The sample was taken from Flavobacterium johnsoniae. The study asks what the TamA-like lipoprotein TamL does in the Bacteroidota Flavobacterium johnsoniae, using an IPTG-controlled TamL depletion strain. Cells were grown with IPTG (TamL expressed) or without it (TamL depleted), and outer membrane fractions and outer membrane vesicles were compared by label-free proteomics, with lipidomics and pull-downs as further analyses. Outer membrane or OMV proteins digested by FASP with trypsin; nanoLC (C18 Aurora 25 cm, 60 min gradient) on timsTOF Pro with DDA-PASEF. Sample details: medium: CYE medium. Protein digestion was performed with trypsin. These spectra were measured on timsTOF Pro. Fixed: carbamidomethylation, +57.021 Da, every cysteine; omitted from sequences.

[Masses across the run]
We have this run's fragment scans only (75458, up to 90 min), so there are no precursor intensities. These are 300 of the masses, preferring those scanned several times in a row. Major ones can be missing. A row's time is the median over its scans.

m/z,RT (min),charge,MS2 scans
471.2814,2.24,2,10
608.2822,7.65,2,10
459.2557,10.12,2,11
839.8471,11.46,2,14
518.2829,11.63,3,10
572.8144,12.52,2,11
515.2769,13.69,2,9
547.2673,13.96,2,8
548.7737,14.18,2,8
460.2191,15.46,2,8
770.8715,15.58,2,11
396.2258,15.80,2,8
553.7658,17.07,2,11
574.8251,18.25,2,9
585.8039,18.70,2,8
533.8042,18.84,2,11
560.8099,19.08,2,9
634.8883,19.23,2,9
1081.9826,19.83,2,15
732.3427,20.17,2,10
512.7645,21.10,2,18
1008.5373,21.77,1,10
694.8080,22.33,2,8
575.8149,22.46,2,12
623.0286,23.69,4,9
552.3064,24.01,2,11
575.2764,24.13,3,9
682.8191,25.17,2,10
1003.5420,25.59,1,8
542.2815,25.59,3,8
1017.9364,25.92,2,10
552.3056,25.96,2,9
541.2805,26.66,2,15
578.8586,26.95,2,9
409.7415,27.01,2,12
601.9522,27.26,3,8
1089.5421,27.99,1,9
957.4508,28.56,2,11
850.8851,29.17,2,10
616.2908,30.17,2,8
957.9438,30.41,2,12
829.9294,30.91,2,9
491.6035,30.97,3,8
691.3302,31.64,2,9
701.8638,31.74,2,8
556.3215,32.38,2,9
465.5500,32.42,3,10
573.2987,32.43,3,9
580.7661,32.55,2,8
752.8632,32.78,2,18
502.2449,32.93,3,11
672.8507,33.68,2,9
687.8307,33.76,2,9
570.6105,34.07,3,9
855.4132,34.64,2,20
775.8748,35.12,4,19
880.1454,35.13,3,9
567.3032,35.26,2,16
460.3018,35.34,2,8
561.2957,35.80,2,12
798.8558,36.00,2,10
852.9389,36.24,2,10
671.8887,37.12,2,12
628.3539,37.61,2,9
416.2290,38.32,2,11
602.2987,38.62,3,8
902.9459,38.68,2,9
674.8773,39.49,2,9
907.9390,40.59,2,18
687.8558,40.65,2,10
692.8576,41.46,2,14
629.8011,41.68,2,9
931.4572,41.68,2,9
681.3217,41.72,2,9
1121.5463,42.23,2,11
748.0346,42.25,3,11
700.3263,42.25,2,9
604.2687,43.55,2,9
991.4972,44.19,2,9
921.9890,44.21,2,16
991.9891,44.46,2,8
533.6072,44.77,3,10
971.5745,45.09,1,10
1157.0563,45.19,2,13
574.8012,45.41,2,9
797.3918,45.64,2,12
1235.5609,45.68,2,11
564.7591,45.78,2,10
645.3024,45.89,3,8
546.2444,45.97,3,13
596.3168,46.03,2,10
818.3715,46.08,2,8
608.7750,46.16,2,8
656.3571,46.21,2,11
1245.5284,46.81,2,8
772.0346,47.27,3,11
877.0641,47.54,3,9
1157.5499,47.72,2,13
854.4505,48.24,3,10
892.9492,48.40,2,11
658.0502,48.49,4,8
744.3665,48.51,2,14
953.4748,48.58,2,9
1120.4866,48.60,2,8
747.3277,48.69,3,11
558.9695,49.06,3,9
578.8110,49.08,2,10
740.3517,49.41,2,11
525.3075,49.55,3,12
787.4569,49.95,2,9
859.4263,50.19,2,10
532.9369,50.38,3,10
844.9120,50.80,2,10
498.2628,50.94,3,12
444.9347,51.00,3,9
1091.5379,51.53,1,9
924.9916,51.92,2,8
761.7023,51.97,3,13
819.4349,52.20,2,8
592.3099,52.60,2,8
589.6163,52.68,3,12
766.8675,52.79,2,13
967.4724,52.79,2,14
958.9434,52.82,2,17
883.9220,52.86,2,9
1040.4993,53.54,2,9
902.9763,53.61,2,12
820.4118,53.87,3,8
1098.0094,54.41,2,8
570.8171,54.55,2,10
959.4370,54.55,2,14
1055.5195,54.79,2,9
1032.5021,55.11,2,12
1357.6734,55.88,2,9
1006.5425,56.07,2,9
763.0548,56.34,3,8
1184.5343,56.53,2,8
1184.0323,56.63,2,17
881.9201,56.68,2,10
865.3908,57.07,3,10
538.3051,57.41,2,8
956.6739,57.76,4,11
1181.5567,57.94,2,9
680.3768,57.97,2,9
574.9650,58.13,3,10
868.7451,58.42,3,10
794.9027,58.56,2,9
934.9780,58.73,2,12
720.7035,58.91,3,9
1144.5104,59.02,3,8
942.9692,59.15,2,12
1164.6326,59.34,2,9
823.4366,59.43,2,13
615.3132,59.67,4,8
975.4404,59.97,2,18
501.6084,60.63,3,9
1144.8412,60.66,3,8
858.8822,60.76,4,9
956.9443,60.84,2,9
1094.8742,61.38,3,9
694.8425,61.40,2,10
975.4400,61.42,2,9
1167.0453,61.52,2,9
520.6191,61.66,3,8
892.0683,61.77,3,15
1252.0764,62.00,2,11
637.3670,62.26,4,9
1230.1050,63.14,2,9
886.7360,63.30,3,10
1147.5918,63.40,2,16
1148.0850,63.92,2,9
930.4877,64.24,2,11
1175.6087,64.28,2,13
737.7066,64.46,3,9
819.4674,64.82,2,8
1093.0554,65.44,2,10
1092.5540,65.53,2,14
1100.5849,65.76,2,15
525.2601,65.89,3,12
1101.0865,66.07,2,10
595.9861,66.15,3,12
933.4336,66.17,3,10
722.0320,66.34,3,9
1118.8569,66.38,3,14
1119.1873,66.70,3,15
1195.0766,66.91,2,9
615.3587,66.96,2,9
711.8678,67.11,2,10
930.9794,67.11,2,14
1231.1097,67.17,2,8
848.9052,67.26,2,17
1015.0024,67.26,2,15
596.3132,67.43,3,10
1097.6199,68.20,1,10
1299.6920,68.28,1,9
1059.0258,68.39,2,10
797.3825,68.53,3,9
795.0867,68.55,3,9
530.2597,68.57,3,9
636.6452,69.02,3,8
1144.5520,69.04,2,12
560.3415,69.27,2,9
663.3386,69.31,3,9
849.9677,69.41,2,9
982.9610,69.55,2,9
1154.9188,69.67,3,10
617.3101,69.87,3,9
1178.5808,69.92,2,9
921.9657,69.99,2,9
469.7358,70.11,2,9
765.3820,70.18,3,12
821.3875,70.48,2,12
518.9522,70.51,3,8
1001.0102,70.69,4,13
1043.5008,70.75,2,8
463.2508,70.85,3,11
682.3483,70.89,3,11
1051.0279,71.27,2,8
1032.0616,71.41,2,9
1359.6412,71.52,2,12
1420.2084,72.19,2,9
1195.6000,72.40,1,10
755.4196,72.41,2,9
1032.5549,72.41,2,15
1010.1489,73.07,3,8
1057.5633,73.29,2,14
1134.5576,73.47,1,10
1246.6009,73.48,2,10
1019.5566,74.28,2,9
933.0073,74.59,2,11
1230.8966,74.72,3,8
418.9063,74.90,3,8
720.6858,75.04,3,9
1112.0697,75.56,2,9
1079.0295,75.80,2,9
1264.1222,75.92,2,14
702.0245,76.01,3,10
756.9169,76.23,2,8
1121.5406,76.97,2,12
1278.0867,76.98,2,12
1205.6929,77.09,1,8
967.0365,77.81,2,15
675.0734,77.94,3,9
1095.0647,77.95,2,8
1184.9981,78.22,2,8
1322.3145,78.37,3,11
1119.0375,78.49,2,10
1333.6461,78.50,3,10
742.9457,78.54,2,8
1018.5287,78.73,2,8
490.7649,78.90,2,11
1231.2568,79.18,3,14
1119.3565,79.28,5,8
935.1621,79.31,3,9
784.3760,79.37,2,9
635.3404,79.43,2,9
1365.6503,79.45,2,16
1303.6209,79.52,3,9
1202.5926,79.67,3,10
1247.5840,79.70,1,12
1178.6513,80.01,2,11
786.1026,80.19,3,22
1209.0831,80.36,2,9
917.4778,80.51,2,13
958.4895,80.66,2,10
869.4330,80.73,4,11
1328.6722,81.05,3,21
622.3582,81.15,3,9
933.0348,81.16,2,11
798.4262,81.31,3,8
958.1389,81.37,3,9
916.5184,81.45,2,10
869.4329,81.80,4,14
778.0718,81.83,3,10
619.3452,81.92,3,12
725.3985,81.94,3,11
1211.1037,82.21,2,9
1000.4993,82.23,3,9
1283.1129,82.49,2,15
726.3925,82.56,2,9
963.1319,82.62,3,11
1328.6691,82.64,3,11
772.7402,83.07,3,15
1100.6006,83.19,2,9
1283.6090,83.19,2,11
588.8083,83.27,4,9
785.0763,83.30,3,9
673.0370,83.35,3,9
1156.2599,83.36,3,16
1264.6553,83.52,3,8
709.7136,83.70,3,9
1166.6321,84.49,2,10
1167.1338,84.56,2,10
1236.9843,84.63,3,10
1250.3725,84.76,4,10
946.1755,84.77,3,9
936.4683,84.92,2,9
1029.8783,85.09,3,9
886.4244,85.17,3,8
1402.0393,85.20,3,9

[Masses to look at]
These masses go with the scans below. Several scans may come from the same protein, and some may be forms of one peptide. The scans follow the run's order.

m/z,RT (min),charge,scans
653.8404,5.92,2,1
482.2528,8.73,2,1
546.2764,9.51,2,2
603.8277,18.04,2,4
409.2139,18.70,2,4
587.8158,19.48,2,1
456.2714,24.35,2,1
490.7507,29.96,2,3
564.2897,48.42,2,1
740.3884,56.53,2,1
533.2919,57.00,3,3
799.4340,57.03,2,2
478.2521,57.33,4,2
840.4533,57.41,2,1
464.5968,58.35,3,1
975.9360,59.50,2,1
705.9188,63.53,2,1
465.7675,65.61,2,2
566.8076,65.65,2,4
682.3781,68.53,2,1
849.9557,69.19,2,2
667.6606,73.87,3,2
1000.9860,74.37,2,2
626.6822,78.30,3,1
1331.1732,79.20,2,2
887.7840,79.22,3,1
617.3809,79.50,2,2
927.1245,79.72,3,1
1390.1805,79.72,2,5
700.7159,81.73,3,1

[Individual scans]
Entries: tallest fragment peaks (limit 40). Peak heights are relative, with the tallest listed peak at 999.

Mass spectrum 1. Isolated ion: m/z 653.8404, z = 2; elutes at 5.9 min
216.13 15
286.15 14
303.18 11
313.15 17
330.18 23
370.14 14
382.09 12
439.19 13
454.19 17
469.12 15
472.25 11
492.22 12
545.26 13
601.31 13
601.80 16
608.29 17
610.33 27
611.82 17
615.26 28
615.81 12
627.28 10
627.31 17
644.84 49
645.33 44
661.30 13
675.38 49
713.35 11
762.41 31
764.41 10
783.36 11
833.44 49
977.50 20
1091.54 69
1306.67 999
Assigned peaks:
mz,ion
303.18,y2
675.38,y6
762.41,y7
833.44,y8
977.50,y10
1091.54,y11
610.33,y12++
216.13,b2
330.18,b3
545.26,b6
286.15,y2-NH3
472.25,y4-NH3
601.31,y12-H2O++
601.80,y12-NH3++
313.15,b3-NH3
713.35,b8-H2O
644.84,parent-H2O++
645.33,parent-NH3++
1306.67,parent
Proposed sequence: SKNGSASVSSVQR
P(correct): 0.99
From: Starch-binding associating with outer membrane (SAMN05444388_11738, A0A1M5VFK1)

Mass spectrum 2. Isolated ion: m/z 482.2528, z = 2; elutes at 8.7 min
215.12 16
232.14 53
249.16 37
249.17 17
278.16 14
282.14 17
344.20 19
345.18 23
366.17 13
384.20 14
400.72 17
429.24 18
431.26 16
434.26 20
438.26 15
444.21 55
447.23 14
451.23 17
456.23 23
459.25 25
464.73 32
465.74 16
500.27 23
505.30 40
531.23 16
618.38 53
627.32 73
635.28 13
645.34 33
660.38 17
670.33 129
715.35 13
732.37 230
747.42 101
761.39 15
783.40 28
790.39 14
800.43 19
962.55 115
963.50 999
Assigned peaks:
mz,ion
232.14,y2
444.21,y4
800.43,y7
400.72,y7++
732.37,b6
215.12,y2-NH3
670.33,y6-NH3
783.40,y7-NH3
715.35,b6-NH3
249.16,a2
963.50,parent
Proposed sequence: YISRPDGR
P(correct): 0.90
From: Carboxypeptidase-like regulatory domain-containing protein (Fjoh_0129, A5FNP6)

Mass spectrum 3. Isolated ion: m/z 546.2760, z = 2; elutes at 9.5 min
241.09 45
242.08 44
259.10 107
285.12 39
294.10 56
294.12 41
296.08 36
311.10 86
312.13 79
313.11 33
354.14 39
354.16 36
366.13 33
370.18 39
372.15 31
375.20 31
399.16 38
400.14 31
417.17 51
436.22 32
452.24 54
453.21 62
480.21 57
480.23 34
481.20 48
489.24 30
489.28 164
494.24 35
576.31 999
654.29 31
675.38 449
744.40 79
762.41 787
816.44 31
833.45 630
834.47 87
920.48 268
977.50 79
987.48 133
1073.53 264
Compared with scan 1, the neutral mass is about 215.13 Da lighter. Recurring here: scan 1's y6, y7, y8 and y10.
Assigned peaks:
mz,ion
489.28,y4
576.31,y5
675.38,y6
762.41,y7
833.45,y8
920.48,y9
977.50,y10
259.10,b3
417.17,b5
744.40,y7-H2O
241.09,b3-H2O
242.08,b3-NH3
312.13,b4-H2O
313.11,b4-NH3
399.16,b5-H2O
400.14,b5-NH3
Proposed sequence: NGSASVSSVQR
P(correct): 0.99
From: Starch-binding associating with outer membrane (SAMN05444388_11738, A0A1M5VFK1)

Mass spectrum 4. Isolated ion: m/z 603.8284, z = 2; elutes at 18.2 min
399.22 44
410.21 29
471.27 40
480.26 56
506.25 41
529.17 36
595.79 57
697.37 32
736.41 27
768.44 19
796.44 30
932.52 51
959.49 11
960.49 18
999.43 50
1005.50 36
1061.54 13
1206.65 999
Assigned peaks:
mz,ion
471.27,b4
697.37,b6
796.44,b7
959.49,b8
480.26,b8++
768.44,a7
1206.65,parent
Proposed sequence: RNTVPEVYTK
P(correct): 0.90
From: Starch-binding associating with outer membrane (SAMN05444388_11738, A0A1M5VFK1)

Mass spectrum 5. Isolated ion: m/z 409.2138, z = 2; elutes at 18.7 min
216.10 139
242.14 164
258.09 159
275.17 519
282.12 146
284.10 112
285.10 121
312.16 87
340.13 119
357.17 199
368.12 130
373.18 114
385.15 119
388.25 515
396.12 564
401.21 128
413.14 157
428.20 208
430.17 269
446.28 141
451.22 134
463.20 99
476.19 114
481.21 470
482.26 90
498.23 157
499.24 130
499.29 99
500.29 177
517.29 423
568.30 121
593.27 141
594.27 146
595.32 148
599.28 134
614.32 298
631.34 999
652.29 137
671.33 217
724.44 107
Assigned peaks:
mz,ion
275.17,y3
388.25,y4
517.29,y5
631.34,y6
430.17,b3
284.10,b2-NH3
413.14,b3-NH3
357.17,int. NEI
Proposed sequence: WNEIAGK
P(correct): 0.99
From: Starch-binding associating with outer membrane (SAMN05444388_11738, A0A1M5VFK1)

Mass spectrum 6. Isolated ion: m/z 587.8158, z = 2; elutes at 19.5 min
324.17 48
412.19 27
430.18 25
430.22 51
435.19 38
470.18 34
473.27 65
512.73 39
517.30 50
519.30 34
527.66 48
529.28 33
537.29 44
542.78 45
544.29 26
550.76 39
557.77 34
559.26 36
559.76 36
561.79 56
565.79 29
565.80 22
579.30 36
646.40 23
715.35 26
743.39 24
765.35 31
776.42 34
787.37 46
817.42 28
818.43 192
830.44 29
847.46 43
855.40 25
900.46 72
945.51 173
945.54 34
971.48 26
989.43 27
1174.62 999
Assigned peaks:
mz,ion
517.30,y5
817.42,y7
945.51,y8
473.27,y8++
537.29,y9++
544.29,b4
787.37,b6
900.46,b7
971.48,b8
579.30,parent-NH3++
1174.62,parent
Proposed sequence: TQKWNEIAGK
P(correct): 0.99
From: Starch-binding associating with outer membrane (SAMN05444388_11738, A0A1M5VFK1)

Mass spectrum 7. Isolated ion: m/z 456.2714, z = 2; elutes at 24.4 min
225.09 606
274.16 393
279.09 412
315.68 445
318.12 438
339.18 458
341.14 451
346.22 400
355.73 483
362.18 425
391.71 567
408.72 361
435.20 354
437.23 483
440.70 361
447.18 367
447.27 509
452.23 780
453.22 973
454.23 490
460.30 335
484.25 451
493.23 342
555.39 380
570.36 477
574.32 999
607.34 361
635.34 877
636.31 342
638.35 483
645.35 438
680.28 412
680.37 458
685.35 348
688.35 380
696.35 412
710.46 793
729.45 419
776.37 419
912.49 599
Assigned peaks: no ion series assigned
Proposed sequence: no confident match

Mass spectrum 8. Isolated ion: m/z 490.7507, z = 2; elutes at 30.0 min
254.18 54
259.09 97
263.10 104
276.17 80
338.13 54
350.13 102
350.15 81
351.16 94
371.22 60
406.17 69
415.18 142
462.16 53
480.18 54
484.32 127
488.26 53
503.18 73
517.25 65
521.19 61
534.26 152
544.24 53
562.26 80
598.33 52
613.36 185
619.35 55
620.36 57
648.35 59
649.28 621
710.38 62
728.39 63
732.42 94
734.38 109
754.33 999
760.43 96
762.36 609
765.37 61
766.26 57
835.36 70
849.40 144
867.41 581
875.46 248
Assigned peaks:
mz,ion
754.33,y6
867.41,y7
484.32,b4
613.36,b5
760.43,b6
875.46,b7
350.13,y3-H2O
849.40,y7-H2O
259.09,int. EE
521.19,int. EEFD
534.26,int. KEEF
Proposed sequence: ILKEEFDS
P(correct): 0.99
From: Transcription termination/antitermination protein NusA (nusA, A0A1M5G7I2)

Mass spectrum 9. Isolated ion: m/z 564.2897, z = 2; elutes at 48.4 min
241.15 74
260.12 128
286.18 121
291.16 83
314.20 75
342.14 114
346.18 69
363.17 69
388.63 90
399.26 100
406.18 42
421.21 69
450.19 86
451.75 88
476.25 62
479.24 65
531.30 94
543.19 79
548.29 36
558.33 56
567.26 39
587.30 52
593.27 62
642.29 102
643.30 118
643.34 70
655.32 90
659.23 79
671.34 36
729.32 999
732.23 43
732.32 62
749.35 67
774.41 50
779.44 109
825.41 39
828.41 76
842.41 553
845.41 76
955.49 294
Assigned peaks:
mz,ion
291.16,y3
479.24,y5
642.29,y6
729.32,y7
842.41,y8
955.49,y9
286.18,b3
399.26,b4
421.21,int. LSYG
Proposed sequence: TALLSYGMSGK
P(correct): 0.99
From: Oxidoreductase domain protein (Fjoh_1166, A5FKS2)

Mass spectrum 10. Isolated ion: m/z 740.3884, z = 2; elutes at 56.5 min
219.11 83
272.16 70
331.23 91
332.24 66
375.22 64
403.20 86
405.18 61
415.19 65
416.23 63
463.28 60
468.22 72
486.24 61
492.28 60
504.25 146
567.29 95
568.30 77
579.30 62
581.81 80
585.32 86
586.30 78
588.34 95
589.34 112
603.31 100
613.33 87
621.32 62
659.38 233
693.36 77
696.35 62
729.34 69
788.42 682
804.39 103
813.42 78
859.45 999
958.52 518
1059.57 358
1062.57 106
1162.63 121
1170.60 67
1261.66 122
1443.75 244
Assigned peaks:
mz,ion
331.23,y3
588.34,y5
659.38,y6
788.42,y7
859.45,y8
958.52,y9
1059.57,y10
1261.66,y12
219.11,b2
621.32,b6
696.35,y13-NH3++
403.20,b4-H2O
504.25,b5-H2O
603.31,b6-H2O
Proposed sequence: AFTTTVAEAQELAK
P(correct): 0.99
From: Oxidoreductase domain protein (Fjoh_1166, A5FKS2)

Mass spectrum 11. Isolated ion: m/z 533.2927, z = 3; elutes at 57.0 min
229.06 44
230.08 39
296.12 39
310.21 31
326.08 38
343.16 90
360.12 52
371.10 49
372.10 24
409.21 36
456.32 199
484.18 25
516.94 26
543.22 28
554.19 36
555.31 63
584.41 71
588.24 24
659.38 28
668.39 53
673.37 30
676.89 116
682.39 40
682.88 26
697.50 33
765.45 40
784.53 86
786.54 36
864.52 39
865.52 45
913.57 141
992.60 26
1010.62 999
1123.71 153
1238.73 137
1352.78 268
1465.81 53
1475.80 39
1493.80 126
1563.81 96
Assigned peaks:
mz,ion
456.32,y4
584.41,y5
697.50,y6
784.53,y7
913.57,y8
1010.62,y9
1123.71,y10
1238.73,y11
1352.78,y12
676.89,y12++
588.24,b5
992.60,y9-H2O
668.39,y12-NH3++
1465.81,y13-H2O
229.06,b2-NH3
230.08,int. ND
310.21,int. PIV
343.16,int. NDL
555.31,int. PESIK
Proposed sequence: NMNDLPESIKPIVK
P(correct): 0.99
From: ATP synthase subunit alpha (atpA, A5FL34)

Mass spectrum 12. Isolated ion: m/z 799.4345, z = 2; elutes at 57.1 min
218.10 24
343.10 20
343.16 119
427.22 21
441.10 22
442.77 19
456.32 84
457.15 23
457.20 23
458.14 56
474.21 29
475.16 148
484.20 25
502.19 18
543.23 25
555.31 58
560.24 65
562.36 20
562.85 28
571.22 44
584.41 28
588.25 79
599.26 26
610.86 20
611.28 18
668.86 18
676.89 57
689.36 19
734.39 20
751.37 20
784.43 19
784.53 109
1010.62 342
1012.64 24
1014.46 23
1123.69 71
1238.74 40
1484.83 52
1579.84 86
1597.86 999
The same neutral mass as scan 11, at another charge and at about the same time. Shared peaks include scan 11's b5, y4, y5, y7, y9, y10, y11 and y12++.
Assigned peaks:
mz,ion
456.32,y4
584.41,y5
784.53,y7
1010.62,y9
1123.69,y10
562.36,y10++
1238.74,y11
676.89,y12++
475.16,b4
588.25,b5
1014.46,b9
610.86,y11-H2O++
343.10,b3-NH3
457.15,b4-H2O
458.14,b4-NH3
571.22,b5-NH3
218.10,a2
1597.86,parent
343.16,int. NDL
427.22,int. LPES
555.31,int. PESIK
Proposed sequence: NMNDLPESIKPIVK
P(correct): 0.99
From: ATP synthase subunit alpha (atpA, A5FL34)

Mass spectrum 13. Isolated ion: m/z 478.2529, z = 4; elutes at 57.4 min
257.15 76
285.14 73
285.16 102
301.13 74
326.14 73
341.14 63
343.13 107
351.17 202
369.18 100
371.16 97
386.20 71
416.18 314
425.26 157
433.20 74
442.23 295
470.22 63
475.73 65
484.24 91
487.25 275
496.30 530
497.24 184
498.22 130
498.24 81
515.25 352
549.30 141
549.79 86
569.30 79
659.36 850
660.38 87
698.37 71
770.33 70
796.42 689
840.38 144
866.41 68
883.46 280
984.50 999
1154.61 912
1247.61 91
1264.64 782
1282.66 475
Assigned peaks:
mz,ion
425.26,y3
496.30,y4
659.36,y5
796.42,y6
883.46,y7
442.23,y7++
984.50,y8
549.30,y9++
1154.61,y10
1282.66,y11
698.37,y12++
416.18,b4
515.25,b5
866.41,y7-NH3
484.24,y8-NH3++
569.30,y10-NH3++
1264.64,y11-H2O
341.14,b3-H2O
497.24,b5-H2O
498.22,b5-NH3
487.25,a5
285.16,int. QGV
Proposed sequence: TEQGVIQGLTSHYAHLR
P(correct): 0.99
From: Starch-binding associating with outer membrane (SAMN05444388_11738, A0A1M5VFK1)

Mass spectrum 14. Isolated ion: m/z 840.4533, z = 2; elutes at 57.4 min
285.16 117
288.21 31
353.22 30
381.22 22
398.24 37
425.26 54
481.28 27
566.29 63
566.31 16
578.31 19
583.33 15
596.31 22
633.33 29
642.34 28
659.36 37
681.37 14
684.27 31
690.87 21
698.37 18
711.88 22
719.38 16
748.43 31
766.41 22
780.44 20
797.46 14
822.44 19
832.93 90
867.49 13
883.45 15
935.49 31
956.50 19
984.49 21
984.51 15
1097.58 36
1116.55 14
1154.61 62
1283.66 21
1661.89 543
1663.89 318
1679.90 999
Compared with scan 13, the neutral mass is about 230.09 Da lighter. The peaks in common include scan 13's y3, y5, y7, y8, y10 and y12++. Shifted by that mass: scan 13's b5 to 285.16 (b3 here).
Assigned peaks:
mz,ion
288.21,y2
425.26,y3
659.36,y5
883.45,y7
984.51,y8
1097.58,y9
1154.61,y10
698.37,y12++
285.16,b3
398.24,b4
583.33,b6
797.46,b8
642.34,y5-NH3
633.33,y11-NH3++
381.22,b4-NH3
566.29,b6-NH3
1679.90,parent
Proposed sequence: QGVIQGLTSHYAHLR
P(correct): 0.99
From: Starch-binding associating with outer membrane (SAMN05444388_11738, A0A1M5VFK1)

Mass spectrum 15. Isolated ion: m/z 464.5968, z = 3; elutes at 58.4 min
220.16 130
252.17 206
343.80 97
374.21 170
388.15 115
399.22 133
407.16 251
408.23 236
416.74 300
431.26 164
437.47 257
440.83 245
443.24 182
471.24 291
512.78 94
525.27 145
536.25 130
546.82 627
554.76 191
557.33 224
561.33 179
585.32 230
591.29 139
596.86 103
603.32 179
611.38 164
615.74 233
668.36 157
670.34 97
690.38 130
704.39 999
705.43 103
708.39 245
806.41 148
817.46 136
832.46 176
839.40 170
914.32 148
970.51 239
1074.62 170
Assigned peaks:
mz,ion
591.29,y5
704.39,y6
416.74,y7++
546.82,y9++
408.23,y7-NH3++
1074.62,y9-H2O
Proposed sequence: AEVFLKLEEVSK
P(correct): 0.90
From: Transcription termination/antitermination protein NusA (nusA, A0A1M5G7I2)

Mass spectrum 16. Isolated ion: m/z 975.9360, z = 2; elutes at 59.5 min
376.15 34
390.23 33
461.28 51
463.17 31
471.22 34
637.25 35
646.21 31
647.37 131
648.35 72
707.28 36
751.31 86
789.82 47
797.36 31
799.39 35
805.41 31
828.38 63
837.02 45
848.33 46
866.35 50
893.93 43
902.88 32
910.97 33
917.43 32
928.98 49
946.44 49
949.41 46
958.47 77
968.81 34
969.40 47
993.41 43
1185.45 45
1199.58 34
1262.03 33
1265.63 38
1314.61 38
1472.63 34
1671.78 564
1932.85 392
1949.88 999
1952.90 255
Assigned peaks: no ion series assigned
Proposed sequence: not identified

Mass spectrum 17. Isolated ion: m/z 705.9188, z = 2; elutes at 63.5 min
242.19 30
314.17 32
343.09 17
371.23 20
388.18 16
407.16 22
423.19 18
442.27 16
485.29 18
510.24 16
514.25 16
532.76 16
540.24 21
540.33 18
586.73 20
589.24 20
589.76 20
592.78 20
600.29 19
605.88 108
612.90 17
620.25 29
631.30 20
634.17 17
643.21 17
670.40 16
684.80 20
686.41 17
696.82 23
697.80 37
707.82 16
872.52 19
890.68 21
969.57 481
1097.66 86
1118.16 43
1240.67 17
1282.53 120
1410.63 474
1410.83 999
Assigned peaks:
mz,ion
872.52,y8
969.57,y9
485.29,y9++
1097.66,y10
605.88,y11++
670.40,y12++
314.17,b3
442.27,b4
540.33,y10-H2O++
1410.83,parent
371.23,int. EIK
Proposed sequence: AEIKPAEISAILR
P(correct): 0.90
From: ATP synthase subunit alpha (atpA, A5FL34)

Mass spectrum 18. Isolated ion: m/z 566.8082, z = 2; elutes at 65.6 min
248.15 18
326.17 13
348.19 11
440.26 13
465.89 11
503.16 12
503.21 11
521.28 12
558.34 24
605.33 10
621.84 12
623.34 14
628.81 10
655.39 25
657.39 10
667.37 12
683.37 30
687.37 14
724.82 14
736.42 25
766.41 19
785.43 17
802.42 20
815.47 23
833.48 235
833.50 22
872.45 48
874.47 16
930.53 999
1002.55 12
Assigned peaks:
mz,ion
623.34,y5
736.42,y6
833.48,y7
930.53,y8
605.33,y5-H2O
815.47,y7-H2O
348.19,int. VFT
683.37,int. PPIEVF
687.37,int. PIEVFT
Proposed sequence: MAPPIEVFTK
P(correct): 0.90
From: Starch-binding associating with outer membrane (SAMN05444388_11738, A0A1M5VFK1)

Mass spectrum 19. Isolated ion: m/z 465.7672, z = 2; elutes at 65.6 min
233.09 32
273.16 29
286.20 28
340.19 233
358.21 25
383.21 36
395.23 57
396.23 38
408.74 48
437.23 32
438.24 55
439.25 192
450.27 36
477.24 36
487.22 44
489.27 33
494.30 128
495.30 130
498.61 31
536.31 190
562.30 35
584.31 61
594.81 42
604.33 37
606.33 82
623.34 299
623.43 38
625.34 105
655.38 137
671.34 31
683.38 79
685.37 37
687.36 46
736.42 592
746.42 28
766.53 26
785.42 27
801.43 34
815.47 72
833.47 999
Against scan 18, the neutral mass is about 202.08 Da lighter. Shared peaks include scan 18's y5, y6 and y7.
Assigned peaks:
mz,ion
395.23,y3
494.30,y4
623.34,y5
736.42,y6
833.47,y7
437.23,b4
536.31,b5
683.38,b6
815.47,y7-H2O
655.38,a6
340.19,int. PIE
439.25,int. PIEV
477.24,int. EVFT
489.27,int. IEVF
Proposed sequence: PPIEVFTK
P(correct): 0.99
From: Starch-binding associating with outer membrane (SAMN05444388_11738, A0A1M5VFK1)

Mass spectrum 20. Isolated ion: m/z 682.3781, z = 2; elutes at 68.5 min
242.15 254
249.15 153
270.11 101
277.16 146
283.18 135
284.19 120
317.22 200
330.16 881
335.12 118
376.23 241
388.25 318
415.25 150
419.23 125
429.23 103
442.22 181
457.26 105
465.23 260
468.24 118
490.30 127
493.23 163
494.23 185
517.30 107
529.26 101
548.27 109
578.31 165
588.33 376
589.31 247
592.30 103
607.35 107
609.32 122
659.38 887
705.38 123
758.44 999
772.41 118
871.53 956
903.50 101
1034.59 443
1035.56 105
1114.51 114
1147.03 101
Assigned peaks:
mz,ion
317.22,y3
388.25,y4
517.30,y5
588.33,y6
659.38,y7
758.44,y8
871.53,y9
1034.59,y10
330.16,b3
493.23,b4
705.38,b6
465.23,a4
242.15,int. VAA
277.16,int. LY
284.19,int. LVA
Proposed sequence: SELYLVAAEAAVK
P(correct): 0.99
From: Starch-binding associating with outer membrane (SAMN05444388_11738, A0A1M5VFK1)

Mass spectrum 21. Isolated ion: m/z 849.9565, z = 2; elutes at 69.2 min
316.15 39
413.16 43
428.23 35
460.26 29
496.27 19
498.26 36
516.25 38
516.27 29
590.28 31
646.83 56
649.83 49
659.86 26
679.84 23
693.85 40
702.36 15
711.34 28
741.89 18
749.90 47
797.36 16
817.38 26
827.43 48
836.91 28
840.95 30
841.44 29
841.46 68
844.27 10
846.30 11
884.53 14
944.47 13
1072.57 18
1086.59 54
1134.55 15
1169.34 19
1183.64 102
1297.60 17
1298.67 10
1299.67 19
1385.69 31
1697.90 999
Assigned peaks:
mz,ion
884.53,y7
1086.59,y9
1183.64,y10
1298.67,y11
649.83,y11++
1385.69,y12
749.90,y13++
516.27,b5
646.83,b12++
498.26,b5-H2O
797.36,b8-H2O
711.34,b13-H2O++
840.95,parent-H2O++
841.44,parent-NH3++
316.15,int. ISD
Proposed sequence: LSISDPSDKTFTFLK
P(correct): 0.99
From: Lipoprotein (SAMN05444388_105123, A0A1M5NTY1)

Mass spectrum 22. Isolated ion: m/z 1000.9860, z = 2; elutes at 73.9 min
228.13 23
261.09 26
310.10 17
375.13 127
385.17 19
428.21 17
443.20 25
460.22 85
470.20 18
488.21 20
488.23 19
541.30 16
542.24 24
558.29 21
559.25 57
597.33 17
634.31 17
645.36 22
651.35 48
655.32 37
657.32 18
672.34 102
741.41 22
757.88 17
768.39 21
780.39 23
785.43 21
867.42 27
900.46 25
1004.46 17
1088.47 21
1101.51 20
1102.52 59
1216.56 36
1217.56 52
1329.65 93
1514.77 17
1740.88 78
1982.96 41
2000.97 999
Assigned peaks:
mz,ion
651.35,y5
780.39,y6
867.42,y7
1101.51,y9
1216.56,y10
1329.65,y11
1740.88,y15
261.09,b2
375.13,b3
488.21,b4
559.25,b5
672.34,b6
785.43,b7
900.46,b8
634.31,y5-NH3
470.20,b4-H2O
542.24,b5-NH3
655.32,b6-NH3
768.39,b7-NH3
460.22,a4
2000.97,parent
1217.56,y10 iso1
Proposed sequence: MENLALIDSFSEFKDNK
P(correct): 0.99
From: Transcription termination/antitermination protein NusA (nusA, A0A1M5G7I2)

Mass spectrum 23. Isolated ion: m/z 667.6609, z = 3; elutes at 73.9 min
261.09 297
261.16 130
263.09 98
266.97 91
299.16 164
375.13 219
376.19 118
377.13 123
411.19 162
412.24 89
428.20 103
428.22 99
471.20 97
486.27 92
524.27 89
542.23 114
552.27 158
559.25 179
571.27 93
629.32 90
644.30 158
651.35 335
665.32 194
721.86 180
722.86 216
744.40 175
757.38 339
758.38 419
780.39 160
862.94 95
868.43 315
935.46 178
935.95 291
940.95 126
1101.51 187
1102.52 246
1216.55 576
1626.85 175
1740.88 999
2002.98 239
Same neutral mass as scan 22, at another charge and at about the same time. Recurring here: that scan's b2, b3, b5, y5, y6, y9, y10 and y15.
Assigned peaks:
mz,ion
261.16,y2
376.19,y3
651.35,y5
780.39,y6
1101.51,y9
1216.55,y10
665.32,y11++
721.86,y12++
757.38,y13++
1626.85,y14
1740.88,y15
935.46,y16++
261.09,b2
375.13,b3
559.25,b5
486.27,y4-H2O
471.20,b4-NH3
542.23,b5-NH3
428.22,int. ENLA
935.95,y16++ iso1
Proposed sequence: MENLALIDSFSEFKDNK
P(correct): 0.99
From: Transcription termination/antitermination protein NusA (nusA, A0A1M5G7I2)

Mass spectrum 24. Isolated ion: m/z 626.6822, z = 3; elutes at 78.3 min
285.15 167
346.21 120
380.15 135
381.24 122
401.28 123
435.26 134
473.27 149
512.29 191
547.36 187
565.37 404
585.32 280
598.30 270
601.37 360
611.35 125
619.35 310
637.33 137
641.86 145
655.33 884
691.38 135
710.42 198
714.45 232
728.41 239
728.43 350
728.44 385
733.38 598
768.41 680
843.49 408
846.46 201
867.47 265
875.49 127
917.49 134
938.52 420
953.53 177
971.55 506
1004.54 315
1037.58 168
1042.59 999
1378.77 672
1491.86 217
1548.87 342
Assigned peaks: no ion series assigned
Proposed sequence: no reliable match

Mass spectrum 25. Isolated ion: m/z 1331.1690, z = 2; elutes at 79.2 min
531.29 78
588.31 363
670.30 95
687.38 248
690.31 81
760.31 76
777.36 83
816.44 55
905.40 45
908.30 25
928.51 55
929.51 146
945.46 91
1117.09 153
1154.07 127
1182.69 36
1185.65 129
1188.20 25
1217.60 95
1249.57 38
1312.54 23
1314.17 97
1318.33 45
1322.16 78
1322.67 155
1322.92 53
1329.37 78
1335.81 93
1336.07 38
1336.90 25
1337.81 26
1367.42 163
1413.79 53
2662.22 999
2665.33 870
Assigned peaks:
mz,ion
531.29,y5
588.31,y6
687.38,y7
928.51,y9
1185.65,y12
1413.79,y14
1217.60,y24++
690.31,b6
905.40,b9
760.31,b7-NH3
1322.16,parent-H2O++
1322.67,parent-NH3++
Proposed sequence: QVEGFESGATLEEVGTVLQVGDGIAR
P(correct): 0.90
From: ATP synthase subunit alpha (atpA, A5FL34)

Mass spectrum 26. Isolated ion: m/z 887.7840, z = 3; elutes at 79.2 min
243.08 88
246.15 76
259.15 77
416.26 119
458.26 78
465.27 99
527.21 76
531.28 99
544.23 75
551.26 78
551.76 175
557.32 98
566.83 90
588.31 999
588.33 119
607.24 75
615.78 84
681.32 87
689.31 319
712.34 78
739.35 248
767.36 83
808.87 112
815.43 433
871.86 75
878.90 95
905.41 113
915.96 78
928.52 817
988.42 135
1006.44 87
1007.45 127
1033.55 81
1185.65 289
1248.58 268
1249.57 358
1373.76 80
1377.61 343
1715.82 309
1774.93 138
Same neutral mass as scan 25, at another charge and at about the same time. Recurring here: that scan's b9, y5, y6, y9 and y12.
Assigned peaks:
mz,ion
246.15,y2
416.26,y4
531.28,y5
588.31,y6
815.43,y8
928.52,y9
1185.65,y12
905.41,b9
1006.44,b10
1248.58,b12
1377.61,b13
544.23,b5-NH3
1715.82,b17-H2O
1249.57,b12 iso1
Proposed sequence: QVEGFESGATLEEVGTVLQVGDGIAR
P(correct): 0.90
From: ATP synthase subunit alpha (atpA, A5FL34)

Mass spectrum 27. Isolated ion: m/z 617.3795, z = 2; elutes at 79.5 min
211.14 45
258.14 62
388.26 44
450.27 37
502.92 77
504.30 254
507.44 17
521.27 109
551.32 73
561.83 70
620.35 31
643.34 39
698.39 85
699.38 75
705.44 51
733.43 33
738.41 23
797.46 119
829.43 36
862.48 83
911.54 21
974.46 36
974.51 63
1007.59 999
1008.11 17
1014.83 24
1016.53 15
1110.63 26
Assigned peaks:
mz,ion
388.26,y3
551.32,y4
698.39,y5
797.46,y6
1007.59,y8
504.30,y8++
258.14,y2-NH3
211.14,int. LP
733.43,int. PLVFYL
Proposed sequence: ILPLVFYLQK
P(correct): 0.90
From: ADP-ribosylglycohydrolase (SAMN05444388_10968, A0A1M5RZ48)

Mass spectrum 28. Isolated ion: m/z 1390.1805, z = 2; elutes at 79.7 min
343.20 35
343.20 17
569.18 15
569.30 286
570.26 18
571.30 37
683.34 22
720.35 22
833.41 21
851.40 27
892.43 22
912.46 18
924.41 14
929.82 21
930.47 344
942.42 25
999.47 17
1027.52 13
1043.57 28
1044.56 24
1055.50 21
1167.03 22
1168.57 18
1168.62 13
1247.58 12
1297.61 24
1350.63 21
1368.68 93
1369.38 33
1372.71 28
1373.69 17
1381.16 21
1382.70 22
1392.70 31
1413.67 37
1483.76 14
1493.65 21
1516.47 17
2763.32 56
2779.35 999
Assigned peaks:
mz,ion
343.20,y3
569.30,y5
833.41,y7
930.47,y8
1368.68,y12
683.34,b6
1055.50,b8
1168.57,b9
1297.61,b10
912.46,y8-H2O
851.40,b7-H2O
1381.16,parent-H2O++
2779.35,parent
Proposed sequence: AYLTYAWWLENPNNIPTYPEAPR
P(correct): 0.90
From: Starch-binding associating with outer membrane (SAMN05444388_11738, A0A1M5VFK1)

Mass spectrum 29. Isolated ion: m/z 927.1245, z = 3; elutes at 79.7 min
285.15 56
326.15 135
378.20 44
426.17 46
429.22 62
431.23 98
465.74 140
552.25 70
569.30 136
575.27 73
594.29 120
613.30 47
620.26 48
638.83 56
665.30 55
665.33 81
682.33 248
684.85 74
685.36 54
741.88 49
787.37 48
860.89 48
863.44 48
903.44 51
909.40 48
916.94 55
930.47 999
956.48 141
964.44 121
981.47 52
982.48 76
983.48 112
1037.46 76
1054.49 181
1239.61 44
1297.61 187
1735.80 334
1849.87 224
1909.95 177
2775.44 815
Same neutral mass as scan 28, at another charge and at about the same time. Recurring here: that scan's b10, y5 and y8.
Assigned peaks:
mz,ion
569.30,y5
285.15,y5++
930.47,y8
465.74,y8++
684.85,y12++
741.88,y13++
903.44,y22+++
1297.61,b10
1849.87,b15
431.23,b4-H2O
594.29,b5-H2O
665.33,b6-H2O
1037.46,b8-H2O
326.15,int. NPN
378.20,int. YLT
Proposed sequence: AYLTYAWWLENPNNIPTYPEAPR
P(correct): 0.60
From: Starch-binding associating with outer membrane (SAMN05444388_11738, A0A1M5VFK1), if the peptide is right

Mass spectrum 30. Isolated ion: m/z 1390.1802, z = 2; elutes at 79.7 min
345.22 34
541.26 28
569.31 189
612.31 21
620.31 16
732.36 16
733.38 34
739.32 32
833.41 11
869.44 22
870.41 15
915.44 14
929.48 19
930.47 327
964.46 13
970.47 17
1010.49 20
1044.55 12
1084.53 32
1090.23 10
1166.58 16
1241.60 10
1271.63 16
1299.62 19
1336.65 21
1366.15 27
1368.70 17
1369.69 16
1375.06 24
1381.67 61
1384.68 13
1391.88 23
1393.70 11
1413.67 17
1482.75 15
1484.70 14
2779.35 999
Same precursor as scan 28 and at about the same time. Shared peaks include that scan's y5, y7, y8 and y12.
Assigned peaks:
mz,ion
569.31,y5
732.36,y6
833.41,y7
930.47,y8
1271.63,y11
1368.70,y12
1482.75,y13
1084.53,y18++
612.31,b5
1381.67,parent-NH3++
2779.35,parent
Proposed sequence: AYLTYAWWLENPNNIPTYPEAPR
P(correct): 0.90
From: Starch-binding associating with outer membrane (SAMN05444388_11738, A0A1M5VFK1)

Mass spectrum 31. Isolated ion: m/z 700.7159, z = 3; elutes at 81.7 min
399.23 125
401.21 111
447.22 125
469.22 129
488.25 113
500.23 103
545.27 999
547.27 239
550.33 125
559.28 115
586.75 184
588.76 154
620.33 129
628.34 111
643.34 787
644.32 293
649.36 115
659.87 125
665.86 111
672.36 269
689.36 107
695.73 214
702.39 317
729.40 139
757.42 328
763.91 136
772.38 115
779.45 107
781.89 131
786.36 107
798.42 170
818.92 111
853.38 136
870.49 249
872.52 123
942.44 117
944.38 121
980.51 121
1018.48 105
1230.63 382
Assigned peaks:
mz,ion
401.21,y3
488.25,y4
545.27,y5
644.32,y6
757.42,y7
1230.63,b12
672.36,b13++
Proposed sequence: GKFDGLIDDLGVLIVGSPER
P(correct): 0.90
From: Probable oxidoreductase, LLM family (SAMN05444388_104266, A0A1M6UST1)

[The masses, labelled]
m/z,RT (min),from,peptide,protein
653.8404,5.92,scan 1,SKNGSASVSSVQR,Starch-binding associating with outer membrane (A0A1M5VFK1)
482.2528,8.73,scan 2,YISRPDGR,Carboxypeptidase-like regulatory domain-containing protein (A5FNP6)
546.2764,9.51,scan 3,NGSASVSSVQR,Starch-binding associating with outer membrane (A0A1M5VFK1)
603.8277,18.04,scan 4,RNTVPEVYTK,Starch-binding associating with outer membrane (A0A1M5VFK1)
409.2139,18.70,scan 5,WNEIAGK,Starch-binding associating with outer membrane (A0A1M5VFK1)
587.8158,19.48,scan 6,TQKWNEIAGK,Starch-binding associating with outer membrane (A0A1M5VFK1)
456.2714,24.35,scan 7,unknown,-
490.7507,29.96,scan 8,ILKEEFDS,nusA
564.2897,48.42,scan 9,TALLSYGMSGK,Oxidoreductase domain protein (A5FKS2)
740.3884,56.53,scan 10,AFTTTVAEAQELAK,Oxidoreductase domain protein (A5FKS2)
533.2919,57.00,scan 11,NMNDLPESIKPIVK,atpA
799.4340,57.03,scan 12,NMNDLPESIKPIVK,atpA
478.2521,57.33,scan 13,TEQGVIQGLTSHYAHLR,Starch-binding associating with outer membrane (A0A1M5VFK1)
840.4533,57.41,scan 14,QGVIQGLTSHYAHLR,Starch-binding associating with outer membrane (A0A1M5VFK1)
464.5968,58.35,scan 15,AEVFLKLEEVSK,nusA
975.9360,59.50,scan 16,unknown,-
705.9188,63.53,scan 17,AEIKPAEISAILR,atpA
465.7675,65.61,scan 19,PPIEVFTK,Starch-binding associating with outer membrane (A0A1M5VFK1)
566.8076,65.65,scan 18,MAPPIEVFTK,Starch-binding associating with outer membrane (A0A1M5VFK1)
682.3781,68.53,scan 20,SELYLVAAEAAVK,Starch-binding associating with outer membrane (A0A1M5VFK1)
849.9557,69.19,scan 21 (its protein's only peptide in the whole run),LSISDPSDKTFTFLK,Lipoprotein (A0A1M5NTY1) (rests on one peptide)
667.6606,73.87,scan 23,MENLALIDSFSEFKDNK,nusA
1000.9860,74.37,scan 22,MENLALIDSFSEFKDNK,nusA
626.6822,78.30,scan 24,unknown,-
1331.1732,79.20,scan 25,QVEGFESGATLEEVGTVLQVGDGIAR,atpA
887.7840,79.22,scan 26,QVEGFESGATLEEVGTVLQVGDGIAR,atpA
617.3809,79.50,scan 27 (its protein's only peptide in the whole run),ILPLVFYLQK,ADP-ribosylglycohydrolase (A0A1M5RZ48) (rests on one peptide)
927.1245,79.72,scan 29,AYLTYAWWLENPNNIPTYPEAPR (uncertain),"Starch-binding associating with outer membrane (A0A1M5VFK1), if the peptide is right"
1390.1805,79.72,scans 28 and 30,AYLTYAWWLENPNNIPTYPEAPR,Starch-binding associating with outer membrane (A0A1M5VFK1)
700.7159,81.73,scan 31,GKFDGLIDDLGVLIVGSPER,"Probable oxidoreductase, LLM family (A0A1M6UST1)"

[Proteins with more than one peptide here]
- Scans 1, 3, 4, 5, 6, 13, 14, 18, 19, 20, 28 and 30: 11 peptides of Starch-binding associating with outer membrane (SAMN05444388_11738, A0A1M5VFK1). These scans cover residues 41-57, 177-186, 221-243, 335-347, 360-369, 499-511 and 585-594 of its 646 residues. Scan 29 may belong here too.
- Scans 8, 15, 22 and 23: 3 peptides of Transcription termination/antitermination protein NusA (nusA, A0A1M5G7I2). These scans cover residues 1-17, 308-319 and 410-417 of its 417 residues.
- Scans 9 and 10: 2 peptides of Oxidoreductase domain protein (Fjoh_1166, A5FKS2). These scans cover residues 6-16 and 94-107 of its 346 residues.
- Scans 11, 12, 17, 25 and 26: 3 peptides of ATP synthase subunit alpha (atpA, A5FL34). These scans cover residues 2-14, 16-41 and 320-333 of its 525 residues.